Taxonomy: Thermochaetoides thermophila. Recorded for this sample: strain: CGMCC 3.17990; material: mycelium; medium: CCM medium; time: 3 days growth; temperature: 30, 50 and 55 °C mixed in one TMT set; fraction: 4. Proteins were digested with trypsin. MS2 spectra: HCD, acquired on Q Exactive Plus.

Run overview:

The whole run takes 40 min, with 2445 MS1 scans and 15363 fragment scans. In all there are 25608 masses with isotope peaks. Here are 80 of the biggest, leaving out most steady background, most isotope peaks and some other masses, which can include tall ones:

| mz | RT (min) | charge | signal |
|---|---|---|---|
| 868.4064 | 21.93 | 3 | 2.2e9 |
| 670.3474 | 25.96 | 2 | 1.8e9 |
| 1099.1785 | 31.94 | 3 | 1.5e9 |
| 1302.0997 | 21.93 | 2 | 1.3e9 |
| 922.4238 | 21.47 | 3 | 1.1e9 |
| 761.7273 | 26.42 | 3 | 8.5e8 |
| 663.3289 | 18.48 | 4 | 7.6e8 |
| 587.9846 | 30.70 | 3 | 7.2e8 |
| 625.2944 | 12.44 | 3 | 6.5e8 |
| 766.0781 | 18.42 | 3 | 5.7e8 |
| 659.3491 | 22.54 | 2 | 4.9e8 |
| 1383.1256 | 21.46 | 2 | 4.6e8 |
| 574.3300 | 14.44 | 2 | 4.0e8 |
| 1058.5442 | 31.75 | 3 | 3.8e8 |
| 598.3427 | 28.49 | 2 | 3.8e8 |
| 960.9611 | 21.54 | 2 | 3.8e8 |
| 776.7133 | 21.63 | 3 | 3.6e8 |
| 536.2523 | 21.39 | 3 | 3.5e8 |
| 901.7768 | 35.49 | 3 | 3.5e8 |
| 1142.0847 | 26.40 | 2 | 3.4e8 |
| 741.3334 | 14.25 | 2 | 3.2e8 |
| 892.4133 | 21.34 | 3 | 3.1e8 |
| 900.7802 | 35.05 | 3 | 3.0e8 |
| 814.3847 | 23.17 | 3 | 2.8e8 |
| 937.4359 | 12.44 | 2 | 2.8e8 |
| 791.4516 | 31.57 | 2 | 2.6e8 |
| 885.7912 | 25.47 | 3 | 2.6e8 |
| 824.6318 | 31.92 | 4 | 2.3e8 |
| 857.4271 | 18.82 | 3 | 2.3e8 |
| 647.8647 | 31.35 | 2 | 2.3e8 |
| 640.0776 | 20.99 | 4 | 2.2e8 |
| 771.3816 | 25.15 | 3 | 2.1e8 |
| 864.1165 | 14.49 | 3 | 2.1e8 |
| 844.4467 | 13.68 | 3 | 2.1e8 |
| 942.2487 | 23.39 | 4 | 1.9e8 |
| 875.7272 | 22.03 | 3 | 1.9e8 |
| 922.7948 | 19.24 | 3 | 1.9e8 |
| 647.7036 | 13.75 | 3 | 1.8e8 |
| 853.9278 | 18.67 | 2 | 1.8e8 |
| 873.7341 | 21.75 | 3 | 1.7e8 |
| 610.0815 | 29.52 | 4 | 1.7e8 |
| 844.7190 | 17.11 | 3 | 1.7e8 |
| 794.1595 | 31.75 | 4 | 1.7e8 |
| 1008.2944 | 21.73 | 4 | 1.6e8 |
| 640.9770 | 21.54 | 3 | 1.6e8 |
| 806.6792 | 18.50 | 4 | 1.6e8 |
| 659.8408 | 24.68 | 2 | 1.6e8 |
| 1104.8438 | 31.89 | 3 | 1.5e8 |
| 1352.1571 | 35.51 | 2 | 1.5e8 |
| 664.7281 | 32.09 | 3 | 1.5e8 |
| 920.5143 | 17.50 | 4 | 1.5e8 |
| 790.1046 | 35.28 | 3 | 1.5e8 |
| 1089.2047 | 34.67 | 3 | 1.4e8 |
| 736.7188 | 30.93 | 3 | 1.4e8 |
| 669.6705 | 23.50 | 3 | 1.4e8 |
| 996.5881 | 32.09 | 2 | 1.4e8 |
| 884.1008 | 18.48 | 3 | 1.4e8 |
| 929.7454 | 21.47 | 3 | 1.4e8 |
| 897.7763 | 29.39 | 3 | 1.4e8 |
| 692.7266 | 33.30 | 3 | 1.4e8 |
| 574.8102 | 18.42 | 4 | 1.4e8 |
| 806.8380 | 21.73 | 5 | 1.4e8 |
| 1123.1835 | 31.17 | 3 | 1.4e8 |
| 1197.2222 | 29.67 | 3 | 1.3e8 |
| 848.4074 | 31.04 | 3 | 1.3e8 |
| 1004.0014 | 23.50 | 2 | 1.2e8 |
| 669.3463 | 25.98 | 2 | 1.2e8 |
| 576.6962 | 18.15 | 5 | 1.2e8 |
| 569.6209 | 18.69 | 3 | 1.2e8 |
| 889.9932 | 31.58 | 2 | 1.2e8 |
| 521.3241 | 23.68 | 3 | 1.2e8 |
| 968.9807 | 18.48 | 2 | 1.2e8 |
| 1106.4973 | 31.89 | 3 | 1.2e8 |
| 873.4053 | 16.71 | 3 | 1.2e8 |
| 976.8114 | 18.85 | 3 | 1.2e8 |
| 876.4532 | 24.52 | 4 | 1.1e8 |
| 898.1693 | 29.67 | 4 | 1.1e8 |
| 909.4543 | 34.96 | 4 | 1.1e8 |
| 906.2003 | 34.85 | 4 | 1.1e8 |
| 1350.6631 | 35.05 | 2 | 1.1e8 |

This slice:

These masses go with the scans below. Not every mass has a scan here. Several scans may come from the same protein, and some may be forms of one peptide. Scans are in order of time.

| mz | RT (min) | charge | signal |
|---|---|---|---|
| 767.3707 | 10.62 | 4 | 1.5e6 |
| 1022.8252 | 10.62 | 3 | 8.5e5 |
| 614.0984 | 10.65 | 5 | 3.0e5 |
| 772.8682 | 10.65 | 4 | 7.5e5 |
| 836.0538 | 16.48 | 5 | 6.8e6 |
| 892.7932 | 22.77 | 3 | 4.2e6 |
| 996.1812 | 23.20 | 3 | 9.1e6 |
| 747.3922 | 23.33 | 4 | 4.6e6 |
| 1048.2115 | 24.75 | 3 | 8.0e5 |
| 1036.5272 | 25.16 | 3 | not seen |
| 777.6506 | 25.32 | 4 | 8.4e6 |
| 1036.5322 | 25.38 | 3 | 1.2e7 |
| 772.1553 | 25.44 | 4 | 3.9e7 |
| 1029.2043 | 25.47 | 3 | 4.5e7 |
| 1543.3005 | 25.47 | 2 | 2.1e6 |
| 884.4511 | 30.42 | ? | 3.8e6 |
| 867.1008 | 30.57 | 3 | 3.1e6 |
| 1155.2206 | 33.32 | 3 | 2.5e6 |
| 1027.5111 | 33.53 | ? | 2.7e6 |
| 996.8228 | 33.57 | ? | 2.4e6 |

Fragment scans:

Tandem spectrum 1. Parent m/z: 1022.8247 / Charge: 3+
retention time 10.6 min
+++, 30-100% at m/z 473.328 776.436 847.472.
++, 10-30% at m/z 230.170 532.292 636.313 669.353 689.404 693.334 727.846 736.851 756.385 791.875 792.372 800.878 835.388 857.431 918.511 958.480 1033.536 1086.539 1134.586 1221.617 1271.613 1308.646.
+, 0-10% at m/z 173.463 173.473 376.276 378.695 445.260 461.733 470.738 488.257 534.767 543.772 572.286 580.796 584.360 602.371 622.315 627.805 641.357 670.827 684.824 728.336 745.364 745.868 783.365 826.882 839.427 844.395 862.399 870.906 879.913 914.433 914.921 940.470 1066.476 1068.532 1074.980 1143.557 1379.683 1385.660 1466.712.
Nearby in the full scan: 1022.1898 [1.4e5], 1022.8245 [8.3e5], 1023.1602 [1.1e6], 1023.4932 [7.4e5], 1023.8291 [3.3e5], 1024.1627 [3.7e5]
Top candidate: (tmt)-SQSHSTTQGQNSQSASSTDAASSEPK(tmt), 99%
Source protein: Uncharacterized protein (CTHT_0069540, G0SHC5, Chaetomium thermophilum)
Marked peaks: tag ion = 230.17; y1 = 376.28; b5(2+) = 378.70; b2 = 445.26; b7-18(2+) = 470.74; y2 = 473.33; b3 = 532.29; b8-18(2+) = 534.77; b8(2+) = 543.77; b9(2+) = 572.29; y3-18 = 584.36; y3 = 602.37; b10-17(2+) = 627.81; b10(2+) = 636.31; a4 = 641.36; b4 = 669.35; b11-17(2+) = 684.82; y4 = 689.40; b11(2+) = 693.33; b12-18(2+) = 727.85; b12-17(2+) = 728.34; b12(2+) = 736.85; b5 = 756.39; y5 = 776.44; b13-18(2+) = 791.88; b13-17(2+) = 792.37; b13(2+) = 800.88; b14-18(2+) = 835.39; b6-18 = 839.43; b14(2+) = 844.40; y6 = 847.47; b6 = 857.43; b15-18(2+) = 870.91; b15(2+) = 879.91; b16-17(2+) = 914.92; y7 = 918.51; b7-18 = 940.47; b7 = 958.48; y8 = 1033.54; b19-17(2+) = 1066.48; b8-18 = 1068.53; b19(2+) = 1074.98; b8 = 1086.54; y9 = 1134.59; b9 = 1143.56; y10 = 1221.62; b10 = 1271.61; y11 = 1308.65; y12 = 1379.68; b11 = 1385.66; y13 = 1466.71

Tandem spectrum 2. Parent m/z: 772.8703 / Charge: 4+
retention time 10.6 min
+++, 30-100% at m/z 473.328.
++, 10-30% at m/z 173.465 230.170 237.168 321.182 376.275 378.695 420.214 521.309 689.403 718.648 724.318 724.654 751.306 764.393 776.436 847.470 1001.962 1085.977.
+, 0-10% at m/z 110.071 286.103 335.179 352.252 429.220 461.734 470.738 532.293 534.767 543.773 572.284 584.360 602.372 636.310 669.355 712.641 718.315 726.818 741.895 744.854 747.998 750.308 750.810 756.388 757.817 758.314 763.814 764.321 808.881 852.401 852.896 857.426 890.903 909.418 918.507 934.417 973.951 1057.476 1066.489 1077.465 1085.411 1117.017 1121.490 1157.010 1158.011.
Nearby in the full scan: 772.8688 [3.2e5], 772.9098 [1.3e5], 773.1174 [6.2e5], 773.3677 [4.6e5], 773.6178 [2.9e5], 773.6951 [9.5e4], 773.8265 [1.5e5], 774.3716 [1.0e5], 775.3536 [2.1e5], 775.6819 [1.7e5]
Top candidate: none found

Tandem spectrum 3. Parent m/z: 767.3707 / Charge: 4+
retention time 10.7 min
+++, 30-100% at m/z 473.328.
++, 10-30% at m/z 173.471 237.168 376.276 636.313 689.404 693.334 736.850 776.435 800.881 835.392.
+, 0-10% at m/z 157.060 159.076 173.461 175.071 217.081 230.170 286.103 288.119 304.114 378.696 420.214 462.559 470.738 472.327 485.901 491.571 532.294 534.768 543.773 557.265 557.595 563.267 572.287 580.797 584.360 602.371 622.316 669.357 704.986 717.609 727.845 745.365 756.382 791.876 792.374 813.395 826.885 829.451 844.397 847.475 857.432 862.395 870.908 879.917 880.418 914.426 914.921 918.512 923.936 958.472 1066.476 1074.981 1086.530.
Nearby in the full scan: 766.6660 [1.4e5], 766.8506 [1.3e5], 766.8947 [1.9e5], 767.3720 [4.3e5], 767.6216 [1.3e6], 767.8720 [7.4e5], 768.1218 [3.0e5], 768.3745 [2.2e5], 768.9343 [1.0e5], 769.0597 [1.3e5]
Same neutral mass as scan 1, at another charge and at about the same time. Shared peaks include that scan's b19(2+), y1, y2, y3, y4, y5, y6 and y7.
Top candidate: (tmt)-SQSHSTTQGQNSQSASSTDAASSEPK(tmt), 99%
Source protein: Uncharacterized protein (CTHT_0069540, G0SHC5, Chaetomium thermophilum)
Marked peaks: int SS-18 = 157.06; int SA = 159.08; int SS = 175.07; int TD = 217.08; tag ion = 230.17; y2(2+) = 237.17; int STD-18 = 286.10; int TDA = 288.12; int STD = 304.11; y1 = 376.28; b5(2+) = 378.70; b6-18(2+) = 420.21; b7-18(2+) = 470.74; y2 = 473.33; b3 = 532.29; b8-18(2+) = 534.77; b8(2+) = 543.77; b9(2+) = 572.29; y3-18 = 584.36; y3 = 602.37; b10(2+) = 636.31; b4 = 669.36; y4 = 689.40; b11(2+) = 693.33; b12-18(2+) = 727.85; b12(2+) = 736.85; b5 = 756.38; y5 = 776.44; b13-18(2+) = 791.88; b13-17(2+) = 792.37; b13(2+) = 800.88; b14-18(2+) = 835.39; b14(2+) = 844.40; y6 = 847.48; b6 = 857.43; b15-18(2+) = 870.91; b15(2+) = 879.92; b15(2+) iso1 = 880.42; b16-18(2+) = 914.43; b16-17(2+) = 914.92; y7 = 918.51; b7 = 958.47; b19-17(2+) = 1066.48; b19(2+) = 1074.98; b8 = 1086.53

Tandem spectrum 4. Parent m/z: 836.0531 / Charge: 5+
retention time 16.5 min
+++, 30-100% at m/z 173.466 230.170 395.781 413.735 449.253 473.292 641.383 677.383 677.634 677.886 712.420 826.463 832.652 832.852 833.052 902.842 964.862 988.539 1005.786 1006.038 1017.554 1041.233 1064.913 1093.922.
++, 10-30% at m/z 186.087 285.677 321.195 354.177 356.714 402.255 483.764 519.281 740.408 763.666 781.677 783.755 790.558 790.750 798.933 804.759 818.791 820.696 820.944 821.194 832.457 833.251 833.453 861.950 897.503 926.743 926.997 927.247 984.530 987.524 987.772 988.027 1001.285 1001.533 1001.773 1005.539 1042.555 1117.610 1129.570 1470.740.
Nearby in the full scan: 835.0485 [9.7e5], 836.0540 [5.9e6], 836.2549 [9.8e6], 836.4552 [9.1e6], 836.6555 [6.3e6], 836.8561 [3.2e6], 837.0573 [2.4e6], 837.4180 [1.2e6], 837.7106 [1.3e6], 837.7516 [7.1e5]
Top candidate: (tmt)-TAAPAANASAASAADK(tmt)PK(tmt)D(cam)QDASEESADGK(tmt)K(tmt), 50% or (tmt)-TAAPAANASAASAAD(cam)K(tmt)PK(tmt)DQDASEESADGK(tmt)K(tmt), 10% or (tmt)-TAAPAANASAASAADK(tmt)PK(tmt)DQD(cam)ASEESADGK(tmt)K(tmt), 5%
Same sequence; the site is what is uncertain.
Source protein: Uncharacterized protein (CTHT_0021640, G0S3L0, Chaetomium thermophilum), if the peptide is right
Marked peaks, assuming the first: int AN = 186.09; tag ion = 230.17; int PAAN = 354.18; y3(2+) = 395.78; b2 = 402.26; b3 = 473.29; b5 = 641.38; b6 = 712.42; y10(2+) = 740.41; y15(3+) = 783.76; y3 = 790.56; b19(3+) = 818.79; b7 = 826.46; parent-18(5+) = 832.46; parent-17(5+) = 832.65; parent-17(5+) iso1 = 832.85; parent-17(5+) iso2 = 833.05; parent-17(5+) iso3 = 833.25; y12(2+) = 861.95; b8 = 897.50; y16(3+) = 902.84; y18(3+) = 964.86; b9 = 984.53; y19(3+) = 988.54; y20(3+) = 1017.55; y21(3+) = 1041.23; y22(3+) = 1064.91; y23(3+) = 1093.92; y24(3+) = 1117.61; b28(3+) = 1129.57; b15 = 1470.74

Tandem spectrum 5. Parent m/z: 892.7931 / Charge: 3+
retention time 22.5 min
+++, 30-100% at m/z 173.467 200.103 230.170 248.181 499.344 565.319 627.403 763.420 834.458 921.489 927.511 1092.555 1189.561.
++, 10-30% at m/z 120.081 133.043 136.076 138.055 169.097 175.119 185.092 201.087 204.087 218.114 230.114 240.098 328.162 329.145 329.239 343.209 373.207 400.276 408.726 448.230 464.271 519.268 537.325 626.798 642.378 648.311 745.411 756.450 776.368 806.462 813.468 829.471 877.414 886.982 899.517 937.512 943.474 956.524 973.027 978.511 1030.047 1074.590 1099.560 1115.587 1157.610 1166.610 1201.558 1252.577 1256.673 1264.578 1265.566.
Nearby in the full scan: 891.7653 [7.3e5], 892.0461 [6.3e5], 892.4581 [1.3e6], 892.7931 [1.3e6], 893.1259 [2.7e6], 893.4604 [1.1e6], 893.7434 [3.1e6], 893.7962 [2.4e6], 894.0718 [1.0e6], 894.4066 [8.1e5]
Top candidate: (tmt)-VAVQEGNFPEK(tmt)DTANNGTQQA, 99%
Source protein: Uncharacterized protein (CTHT_0013550, G0S1G8, Chaetomium thermophilum)
Marked peaks: imm. F = 120.08; y2-18 = 200.10; y2-17 = 201.09; y2 = 218.11; tag ion = 230.17; y3-18 = 328.16; y3-17 = 329.15; b1 = 329.24; b2 = 400.28; b3 = 499.34; b4 = 627.40; b5 = 756.45; b6 = 813.47; b11(2+) = 829.47; b12(2+) = 886.98; a7 = 899.52; b7 = 927.51; b13(2+) = 937.51; b14(2+) = 973.03; b15(2+) = 1030.05; b8 = 1074.59; b17(2+) = 1115.59

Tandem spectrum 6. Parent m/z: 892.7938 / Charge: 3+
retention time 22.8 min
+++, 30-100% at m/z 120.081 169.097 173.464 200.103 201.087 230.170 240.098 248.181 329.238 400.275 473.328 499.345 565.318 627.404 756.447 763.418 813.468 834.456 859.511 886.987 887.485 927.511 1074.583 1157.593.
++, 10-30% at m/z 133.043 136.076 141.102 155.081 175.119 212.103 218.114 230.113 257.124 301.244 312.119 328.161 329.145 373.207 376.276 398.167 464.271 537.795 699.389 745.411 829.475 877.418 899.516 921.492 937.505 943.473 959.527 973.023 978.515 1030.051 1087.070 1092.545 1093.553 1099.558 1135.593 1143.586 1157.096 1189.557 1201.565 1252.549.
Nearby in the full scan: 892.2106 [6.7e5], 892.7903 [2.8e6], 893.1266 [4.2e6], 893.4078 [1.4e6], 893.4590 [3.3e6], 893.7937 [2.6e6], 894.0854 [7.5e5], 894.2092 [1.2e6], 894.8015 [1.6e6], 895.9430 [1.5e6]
Same precursor as scan 5 and at about the same time. Recurring here: scan 5's b7, b8, b11(2+), b12(2+), b13(2+), b14(2+), b15(2+) and y2.
Top candidate: (tmt)-VAVQEGNFPEK(tmt)DTANNGTQQA, 99%
Source protein: Uncharacterized protein (CTHT_0013550, G0S1G8, Chaetomium thermophilum)
Marked peaks: imm. F = 120.08; y2-18 = 200.10; y2-17 = 201.09; int TQ-18 = 212.10; y2 = 218.11; int TQ = 230.11; tag ion = 230.17; int QQ = 257.12; a1 = 301.24; y3-18 = 328.16; y3-17 = 329.15; b1 = 329.24; b2 = 400.28; b3 = 499.35; b4 = 627.40; int PEK(tmt)D = 699.39; b5 = 756.45; b6 = 813.47; b11(2+) = 829.48; b12(2+) = 886.99; b12(2+) iso1 = 887.49; a7 = 899.52; b7 = 927.51; b13(2+) = 937.51; b14(2+) = 973.02; b15(2+) = 1030.05; b8 = 1074.58; b16(2+) = 1087.07; b18-18(2+) = 1157.10; b18-17(2+) = 1157.59

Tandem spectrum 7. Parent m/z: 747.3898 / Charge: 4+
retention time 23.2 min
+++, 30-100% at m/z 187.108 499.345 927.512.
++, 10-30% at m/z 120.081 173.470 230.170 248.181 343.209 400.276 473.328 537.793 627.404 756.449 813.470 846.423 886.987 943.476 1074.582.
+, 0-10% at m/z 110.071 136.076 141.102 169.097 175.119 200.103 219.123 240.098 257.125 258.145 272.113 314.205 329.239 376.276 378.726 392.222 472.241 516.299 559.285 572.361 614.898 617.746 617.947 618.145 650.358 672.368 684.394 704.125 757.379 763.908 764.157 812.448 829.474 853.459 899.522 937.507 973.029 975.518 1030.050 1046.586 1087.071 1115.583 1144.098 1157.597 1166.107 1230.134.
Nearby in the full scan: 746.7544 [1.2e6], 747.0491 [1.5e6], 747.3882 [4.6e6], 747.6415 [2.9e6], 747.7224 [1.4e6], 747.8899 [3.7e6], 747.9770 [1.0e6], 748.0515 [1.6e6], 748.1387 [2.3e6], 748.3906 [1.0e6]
Compared with scan 6, this peptide measures about 310.17 Da heavier. Recurring here: that scan's b7, b8, b11(2+), b12(2+), b13(2+), b14(2+), b15(2+) and b16(2+).
Top candidate: (tmt)-VAVQEGNFPEK(tmt)DTANNGTQQAAAPA, 99%
Source protein: Uncharacterized protein (CTHT_0013550, G0S1G8, Chaetomium thermophilum)
Marked peaks: imm. F = 120.08; y2-18 = 169.10; y2 = 187.11; int QA = 200.10; tag ion = 230.17; int QQ = 257.13; y3 = 258.15; b1 = 329.24; b2 = 400.28; b3 = 499.35; b4 = 627.40; b5 = 756.45; y8 = 757.38; b6 = 813.47; b11(2+) = 829.47; b12(2+) = 886.99; a7 = 899.52; b7 = 927.51; b13(2+) = 937.51; b14(2+) = 973.03; b15(2+) = 1030.05; a8 = 1046.59; b8 = 1074.58; b16(2+) = 1087.07; b17(2+) = 1115.58; b18-17(2+) = 1157.60; b18(2+) = 1166.11; b19(2+) = 1230.13

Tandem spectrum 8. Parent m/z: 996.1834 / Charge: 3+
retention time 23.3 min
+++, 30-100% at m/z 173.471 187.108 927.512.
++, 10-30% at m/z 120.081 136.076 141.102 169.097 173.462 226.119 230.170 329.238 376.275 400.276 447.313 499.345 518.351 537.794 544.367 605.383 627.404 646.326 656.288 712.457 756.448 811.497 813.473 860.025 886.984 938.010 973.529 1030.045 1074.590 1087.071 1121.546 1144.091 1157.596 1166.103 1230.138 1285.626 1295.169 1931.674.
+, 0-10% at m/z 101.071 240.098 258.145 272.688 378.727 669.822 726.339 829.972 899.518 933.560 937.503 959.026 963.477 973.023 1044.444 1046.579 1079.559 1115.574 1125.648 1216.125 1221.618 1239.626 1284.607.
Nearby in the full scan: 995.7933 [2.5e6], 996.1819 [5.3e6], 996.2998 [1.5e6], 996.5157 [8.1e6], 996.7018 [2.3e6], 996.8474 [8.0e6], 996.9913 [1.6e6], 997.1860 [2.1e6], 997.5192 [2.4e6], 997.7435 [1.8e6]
Same neutral mass as scan 7, in a different charge state and at about the same time. The peaks in common include scan 7's b14(2+), b15(2+), b16(2+), b17(2+), b18(2+), b19(2+), y2 and y3.
Top candidate: (tmt)-VAVQEGNFPEK(tmt)DTANNGTQQAAAPA, 99%
Source protein: Uncharacterized protein (CTHT_0013550, G0S1G8, Chaetomium thermophilum)
Marked peaks: imm. Q = 101.07; imm. F = 120.08; y2-18 = 169.10; y2 = 187.11; tag ion = 230.17; y3 = 258.15; b1 = 329.24; b2 = 400.28; b3 = 499.35; b4 = 627.40; b5 = 756.45; b6 = 813.47; b12(2+) = 886.98; a7 = 899.52; b7 = 927.51; b13(2+) = 937.50; b13(2+) iso1 = 938.01; b14(2+) = 973.02; b14(2+) iso1 = 973.53; b15(2+) = 1030.05; a8 = 1046.58; b8 = 1074.59; b16(2+) = 1087.07; b17(2+) = 1115.57; b18-17(2+) = 1157.60; b18(2+) = 1166.10; b19-17(2+) = 1221.62; b19(2+) = 1230.14

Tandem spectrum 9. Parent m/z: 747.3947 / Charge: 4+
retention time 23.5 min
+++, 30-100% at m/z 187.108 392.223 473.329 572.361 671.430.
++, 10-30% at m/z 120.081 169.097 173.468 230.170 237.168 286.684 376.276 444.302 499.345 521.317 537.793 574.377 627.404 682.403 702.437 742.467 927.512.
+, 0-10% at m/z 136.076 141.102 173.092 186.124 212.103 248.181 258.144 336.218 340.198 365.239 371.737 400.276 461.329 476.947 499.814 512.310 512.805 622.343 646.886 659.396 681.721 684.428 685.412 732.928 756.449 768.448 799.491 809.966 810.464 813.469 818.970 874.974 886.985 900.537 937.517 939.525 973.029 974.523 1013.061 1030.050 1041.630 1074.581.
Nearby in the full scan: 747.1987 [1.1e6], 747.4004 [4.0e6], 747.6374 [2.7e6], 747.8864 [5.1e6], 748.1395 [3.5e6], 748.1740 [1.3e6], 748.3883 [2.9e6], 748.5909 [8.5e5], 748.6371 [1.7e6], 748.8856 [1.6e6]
The same precursor as scan 7 and at about the same time. The peaks in common include that scan's b7, b8, b12(2+), b13(2+), b14(2+), b15(2+), y2 and y3.
Top candidate: (tmt)-VAVQEGNFPEK(tmt)DTANNGTQQAAAPA, 90%
Source protein: Uncharacterized protein (CTHT_0013550, G0S1G8, Chaetomium thermophilum)
Marked peaks: imm. F = 120.08; y2-18 = 169.10; y2 = 187.11; tag ion = 230.17; y3 = 258.14; b2 = 400.28; b3 = 499.35; b4 = 627.40; b5 = 756.45; b6 = 813.47; b12(2+) = 886.99; b7 = 927.51; b13(2+) = 937.52; b14(2+) = 973.03; b15(2+) = 1030.05; b8 = 1074.58

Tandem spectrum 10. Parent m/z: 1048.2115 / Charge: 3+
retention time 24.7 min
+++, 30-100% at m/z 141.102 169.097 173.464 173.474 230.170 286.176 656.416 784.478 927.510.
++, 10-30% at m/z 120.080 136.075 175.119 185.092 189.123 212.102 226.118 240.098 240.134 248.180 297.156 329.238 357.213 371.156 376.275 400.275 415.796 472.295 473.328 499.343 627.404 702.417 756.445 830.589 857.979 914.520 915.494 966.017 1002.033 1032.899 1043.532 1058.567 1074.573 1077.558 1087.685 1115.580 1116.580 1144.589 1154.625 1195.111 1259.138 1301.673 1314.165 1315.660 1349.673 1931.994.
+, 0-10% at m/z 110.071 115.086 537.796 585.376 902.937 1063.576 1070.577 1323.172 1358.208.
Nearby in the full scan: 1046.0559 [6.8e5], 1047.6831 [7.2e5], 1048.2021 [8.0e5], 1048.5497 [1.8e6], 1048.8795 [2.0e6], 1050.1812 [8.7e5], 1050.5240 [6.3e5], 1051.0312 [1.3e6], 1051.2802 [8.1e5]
Relative to scan 9, this peptide measures about 156.06 Da heavier. Shared peaks include scan 9's b2, b3, b4, b5, b7 and b8.
Top candidate: (tmt)-VAVQEGNFPE(cam)K(tmt)DTANNGTQQAAAPAV, 70%
Source protein: Uncharacterized protein (CTHT_0013550, G0S1G8, Chaetomium thermophilum), if the peptide is right
Marked peaks: imm. F = 120.08; y2 = 189.12; tag ion = 230.17; int AAP = 240.13; y3 = 286.18; b1 = 329.24; y4 = 357.21; b2 = 400.28; b3 = 499.34; b4 = 627.40; b5 = 756.45; b11(2+) = 857.98; b12(2+) = 915.49; b7 = 927.51; b13(2+) = 966.02; b8 = 1074.57; b16(2+) = 1115.58; b20-17(2+) = 1314.17; b21-17(2+) = 1349.67

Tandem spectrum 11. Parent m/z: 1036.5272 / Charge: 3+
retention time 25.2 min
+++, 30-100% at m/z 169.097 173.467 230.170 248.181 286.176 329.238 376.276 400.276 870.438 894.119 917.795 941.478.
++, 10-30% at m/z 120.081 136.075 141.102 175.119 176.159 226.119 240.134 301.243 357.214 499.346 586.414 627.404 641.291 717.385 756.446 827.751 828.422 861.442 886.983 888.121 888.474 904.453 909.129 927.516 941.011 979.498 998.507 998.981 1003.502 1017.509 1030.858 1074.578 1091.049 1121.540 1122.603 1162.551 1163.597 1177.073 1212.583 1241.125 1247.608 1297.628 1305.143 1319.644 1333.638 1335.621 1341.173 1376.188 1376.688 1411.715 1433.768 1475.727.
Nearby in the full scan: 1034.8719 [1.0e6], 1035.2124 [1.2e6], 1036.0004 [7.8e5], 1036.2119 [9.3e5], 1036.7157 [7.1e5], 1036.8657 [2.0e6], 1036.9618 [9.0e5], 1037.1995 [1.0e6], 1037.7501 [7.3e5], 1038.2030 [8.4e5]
Top candidate: no reliable match

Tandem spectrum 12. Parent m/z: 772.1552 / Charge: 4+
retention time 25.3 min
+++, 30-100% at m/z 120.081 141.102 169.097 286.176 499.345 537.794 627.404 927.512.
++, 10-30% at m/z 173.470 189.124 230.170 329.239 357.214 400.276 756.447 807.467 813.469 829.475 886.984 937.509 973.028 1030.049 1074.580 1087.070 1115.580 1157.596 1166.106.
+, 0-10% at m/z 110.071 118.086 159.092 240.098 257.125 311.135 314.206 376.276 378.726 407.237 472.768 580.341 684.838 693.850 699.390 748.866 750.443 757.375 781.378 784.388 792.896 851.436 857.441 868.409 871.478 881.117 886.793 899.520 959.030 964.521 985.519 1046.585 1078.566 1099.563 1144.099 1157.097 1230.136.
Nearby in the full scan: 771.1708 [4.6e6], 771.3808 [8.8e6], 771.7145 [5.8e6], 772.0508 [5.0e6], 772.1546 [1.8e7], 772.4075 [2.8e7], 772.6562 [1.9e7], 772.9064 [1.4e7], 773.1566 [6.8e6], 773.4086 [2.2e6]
Relative to scan 9, this peptide measures about 99.04 Da heavier. Recurring here: scan 9's b5, b6, b7, b8, b12(2+), b13(2+), b14(2+) and b15(2+).
Top candidate: (tmt)-VAVQEGNFPEK(tmt)DTANNGTQQAAAPAV, 99%
Source protein: Uncharacterized protein (CTHT_0013550, G0S1G8, Chaetomium thermophilum)
Marked peaks: y1 = 118.09; imm. F = 120.08; int AP-28 = 141.10; int AP = 169.10; y2 = 189.12; tag ion = 230.17; int QQ = 257.13; y3 = 286.18; b1 = 329.24; y4 = 357.21; b2 = 400.28; b3 = 499.35; b4 = 627.40; int PEK(tmt)D = 699.39; b5 = 756.45; b6 = 813.47; b11(2+) = 829.48; int PEK(tmt)DTA = 871.48; b12(2+) = 886.98; a7 = 899.52; b7 = 927.51; b13(2+) = 937.51; b14-17(2+) = 964.52; b14(2+) = 973.03; b15(2+) = 1030.05; a8 = 1046.59; b8 = 1074.58; b16-17(2+) = 1078.57; b16(2+) = 1087.07; b17(2+) = 1115.58; b18-18(2+) = 1157.10; b18-17(2+) = 1157.60; b18(2+) = 1166.11; b19(2+) = 1230.14

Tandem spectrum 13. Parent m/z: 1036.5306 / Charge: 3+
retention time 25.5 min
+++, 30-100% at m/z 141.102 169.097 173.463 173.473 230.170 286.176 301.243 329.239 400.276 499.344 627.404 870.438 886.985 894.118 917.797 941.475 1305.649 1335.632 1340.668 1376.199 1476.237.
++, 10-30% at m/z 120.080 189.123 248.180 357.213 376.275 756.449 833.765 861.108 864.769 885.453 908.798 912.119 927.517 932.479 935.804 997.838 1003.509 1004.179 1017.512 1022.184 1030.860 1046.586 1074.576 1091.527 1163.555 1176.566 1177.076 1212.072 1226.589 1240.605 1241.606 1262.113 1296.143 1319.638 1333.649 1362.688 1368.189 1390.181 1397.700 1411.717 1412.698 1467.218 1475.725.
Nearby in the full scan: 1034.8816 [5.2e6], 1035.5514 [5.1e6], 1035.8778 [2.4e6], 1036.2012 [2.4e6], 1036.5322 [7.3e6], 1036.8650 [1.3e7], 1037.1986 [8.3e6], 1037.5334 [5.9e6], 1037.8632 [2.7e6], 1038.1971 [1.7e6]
Top candidate: unknown

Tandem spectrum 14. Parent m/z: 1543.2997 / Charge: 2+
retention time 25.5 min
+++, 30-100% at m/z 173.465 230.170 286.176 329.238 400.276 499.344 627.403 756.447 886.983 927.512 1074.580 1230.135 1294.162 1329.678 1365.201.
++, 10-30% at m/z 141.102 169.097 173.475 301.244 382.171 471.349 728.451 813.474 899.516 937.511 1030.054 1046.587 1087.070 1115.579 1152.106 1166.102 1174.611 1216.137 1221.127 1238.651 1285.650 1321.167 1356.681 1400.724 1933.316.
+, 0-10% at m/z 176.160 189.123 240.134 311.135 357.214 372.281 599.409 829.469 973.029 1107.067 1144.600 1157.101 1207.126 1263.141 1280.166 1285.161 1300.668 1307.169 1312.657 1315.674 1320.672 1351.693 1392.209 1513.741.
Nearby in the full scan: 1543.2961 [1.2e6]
Same neutral mass as scan 12, in a different charge state and at about the same time. Shared peaks include scan 12's b15(2+), b16(2+), b17(2+), b18(2+), b19(2+), y2, y3 and y4.
Top candidate: (tmt)-VAVQEGNFPEK(tmt)DTANNGTQQAAAPAV, 99%
Source protein: Uncharacterized protein (CTHT_0013550, G0S1G8, Chaetomium thermophilum)
Marked peaks: int AP-28 = 141.10; int AP = 169.10; y2 = 189.12; tag ion = 230.17; int AAP = 240.13; y3 = 286.18; a1 = 301.24; b1 = 329.24; y4 = 357.21; a2 = 372.28; b2 = 400.28; a3 = 471.35; b3 = 499.34; a4 = 599.41; b4 = 627.40; a5 = 728.45; b5 = 756.45; b6 = 813.47; a7 = 899.52; b7 = 927.51; b13(2+) = 937.51; b14(2+) = 973.03; b15(2+) = 1030.05; a8 = 1046.59; b8 = 1074.58; b16(2+) = 1087.07; b17-17(2+) = 1107.07; b17(2+) = 1115.58; b18-18(2+) = 1157.10; b18(2+) = 1166.10; b19-18(2+) = 1221.13; b19(2+) = 1230.14; b20-18(2+) = 1285.16; b20-17(2+) = 1285.65; b20(2+) = 1294.16; b10 = 1300.67; b21-18(2+) = 1320.67; b21-17(2+) = 1321.17; b21(2+) = 1329.68; b22-17(2+) = 1356.68; b22(2+) = 1365.20; b23-17(2+) = 1392.21; b23(2+) = 1400.72

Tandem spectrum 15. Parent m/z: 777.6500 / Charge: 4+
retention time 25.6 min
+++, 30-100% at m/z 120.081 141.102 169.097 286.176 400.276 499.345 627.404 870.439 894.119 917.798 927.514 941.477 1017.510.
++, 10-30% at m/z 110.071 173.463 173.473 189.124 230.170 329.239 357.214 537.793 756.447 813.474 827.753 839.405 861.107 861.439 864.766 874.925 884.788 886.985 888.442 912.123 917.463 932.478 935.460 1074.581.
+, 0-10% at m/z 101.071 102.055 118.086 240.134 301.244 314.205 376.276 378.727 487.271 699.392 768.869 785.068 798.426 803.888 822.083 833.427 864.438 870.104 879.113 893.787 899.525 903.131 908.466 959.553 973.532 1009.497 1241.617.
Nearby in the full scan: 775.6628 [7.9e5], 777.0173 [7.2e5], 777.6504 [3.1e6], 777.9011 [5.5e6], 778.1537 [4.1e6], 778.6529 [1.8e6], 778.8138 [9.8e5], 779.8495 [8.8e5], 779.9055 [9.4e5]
Top candidate: no reliable match

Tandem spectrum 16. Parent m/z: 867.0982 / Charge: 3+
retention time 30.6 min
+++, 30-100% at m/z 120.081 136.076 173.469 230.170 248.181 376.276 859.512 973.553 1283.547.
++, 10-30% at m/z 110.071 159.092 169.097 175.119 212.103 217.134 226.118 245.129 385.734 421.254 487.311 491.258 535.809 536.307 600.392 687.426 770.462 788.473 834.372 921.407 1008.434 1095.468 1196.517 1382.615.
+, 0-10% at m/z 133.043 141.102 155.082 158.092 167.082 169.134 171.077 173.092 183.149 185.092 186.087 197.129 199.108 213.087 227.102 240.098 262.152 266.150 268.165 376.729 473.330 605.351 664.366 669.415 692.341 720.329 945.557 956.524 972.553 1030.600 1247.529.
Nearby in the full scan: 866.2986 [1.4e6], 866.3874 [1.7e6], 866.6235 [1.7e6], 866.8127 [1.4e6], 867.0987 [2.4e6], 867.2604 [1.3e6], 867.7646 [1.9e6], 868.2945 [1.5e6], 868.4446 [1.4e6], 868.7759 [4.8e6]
Top candidate: (tmt)-GLSLSTANPFVSTSSSNNDQTSR, 99%
Source protein: BSD domain-containing protein (CTHT_0041350, G0SA84, Chaetomium thermophilum)
Marked peaks: imm. F = 120.08; int TA-18 = 155.08; y1-17 = 158.09; int TA = 173.09; y1 = 175.12; int AN = 186.09; int NP = 212.10; int PF-28 = 217.13; tag ion = 230.17; int PF = 245.13; y2 = 262.15; b3 = 487.31; y4 = 491.26; b4 = 600.39; b5-18 = 669.42; b5 = 687.43; y6 = 720.33; b6-18 = 770.46; b6 = 788.47; y7 = 834.37; b7 = 859.51; y8 = 921.41; a8 = 945.56; b8-17 = 956.52; b8 = 973.55; y9 = 1008.43; y10 = 1095.47; y11 = 1196.52; y12 = 1283.55; y13 = 1382.62

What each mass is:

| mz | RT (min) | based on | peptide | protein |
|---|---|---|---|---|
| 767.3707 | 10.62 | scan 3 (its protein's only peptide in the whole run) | (tmt)-SQSHSTTQGQNSQSASSTDAASSEPK(tmt) | Uncharacterized protein (G0SHC5) (rests on one peptide) |
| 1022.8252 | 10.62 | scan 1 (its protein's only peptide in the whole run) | (tmt)-SQSHSTTQGQNSQSASSTDAASSEPK(tmt) | Uncharacterized protein (G0SHC5) (rests on one peptide) |
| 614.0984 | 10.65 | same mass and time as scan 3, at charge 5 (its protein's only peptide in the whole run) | (tmt)-SQSHSTTQGQNSQSASSTDAASSEPK(tmt) | Uncharacterized protein (G0SHC5) (rests on one peptide) |
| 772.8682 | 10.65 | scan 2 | unassigned | - |
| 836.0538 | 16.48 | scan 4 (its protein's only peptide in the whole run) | (tmt)-TAAPAANASAASAADK(tmt)PK(tmt)D(cam)QDASEESADGK(tmt)K(tmt) (only a guess) | Uncharacterized protein (G0S3L0), if the peptide is right (rests on one peptide) |
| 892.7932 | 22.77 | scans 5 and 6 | (tmt)-VAVQEGNFPEK(tmt)DTANNGTQQA | Uncharacterized protein (G0S1G8) |
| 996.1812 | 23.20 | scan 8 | (tmt)-VAVQEGNFPEK(tmt)DTANNGTQQAAAPA | Uncharacterized protein (G0S1G8) |
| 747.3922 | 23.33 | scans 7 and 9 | (tmt)-VAVQEGNFPEK(tmt)DTANNGTQQAAAPA | Uncharacterized protein (G0S1G8) |
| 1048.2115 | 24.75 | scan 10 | (tmt)-VAVQEGNFPE(cam)K(tmt)DTANNGTQQAAAPAV (uncertain) | Uncharacterized protein (G0S1G8), if the peptide is right |
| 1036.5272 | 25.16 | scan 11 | unassigned | - |
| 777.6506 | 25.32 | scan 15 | unassigned | - |
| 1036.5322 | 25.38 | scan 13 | unassigned | - |
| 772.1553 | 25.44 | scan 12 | (tmt)-VAVQEGNFPEK(tmt)DTANNGTQQAAAPAV | Uncharacterized protein (G0S1G8) |
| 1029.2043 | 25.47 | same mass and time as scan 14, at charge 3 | (tmt)-VAVQEGNFPEK(tmt)DTANNGTQQAAAPAV | Uncharacterized protein (G0S1G8) |
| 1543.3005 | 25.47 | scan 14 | (tmt)-VAVQEGNFPEK(tmt)DTANNGTQQAAAPAV | Uncharacterized protein (G0S1G8) |
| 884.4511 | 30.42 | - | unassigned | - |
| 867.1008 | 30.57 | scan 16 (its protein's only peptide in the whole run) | (tmt)-GLSLSTANPFVSTSSSNNDQTSR | BSD domain-containing protein (G0SA84) (rests on one peptide) |
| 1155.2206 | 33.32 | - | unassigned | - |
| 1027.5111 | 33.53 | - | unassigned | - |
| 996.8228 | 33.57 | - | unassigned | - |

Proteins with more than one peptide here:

- Scans 5, 6, 7, 8, 9, 12 and 14: 3 peptides of Uncharacterized protein (CTHT_0013550, G0S1G8, Chaetomium thermophilum). These scans cover residues 266-291 of its 291 residues. Scan 10 may belong here too.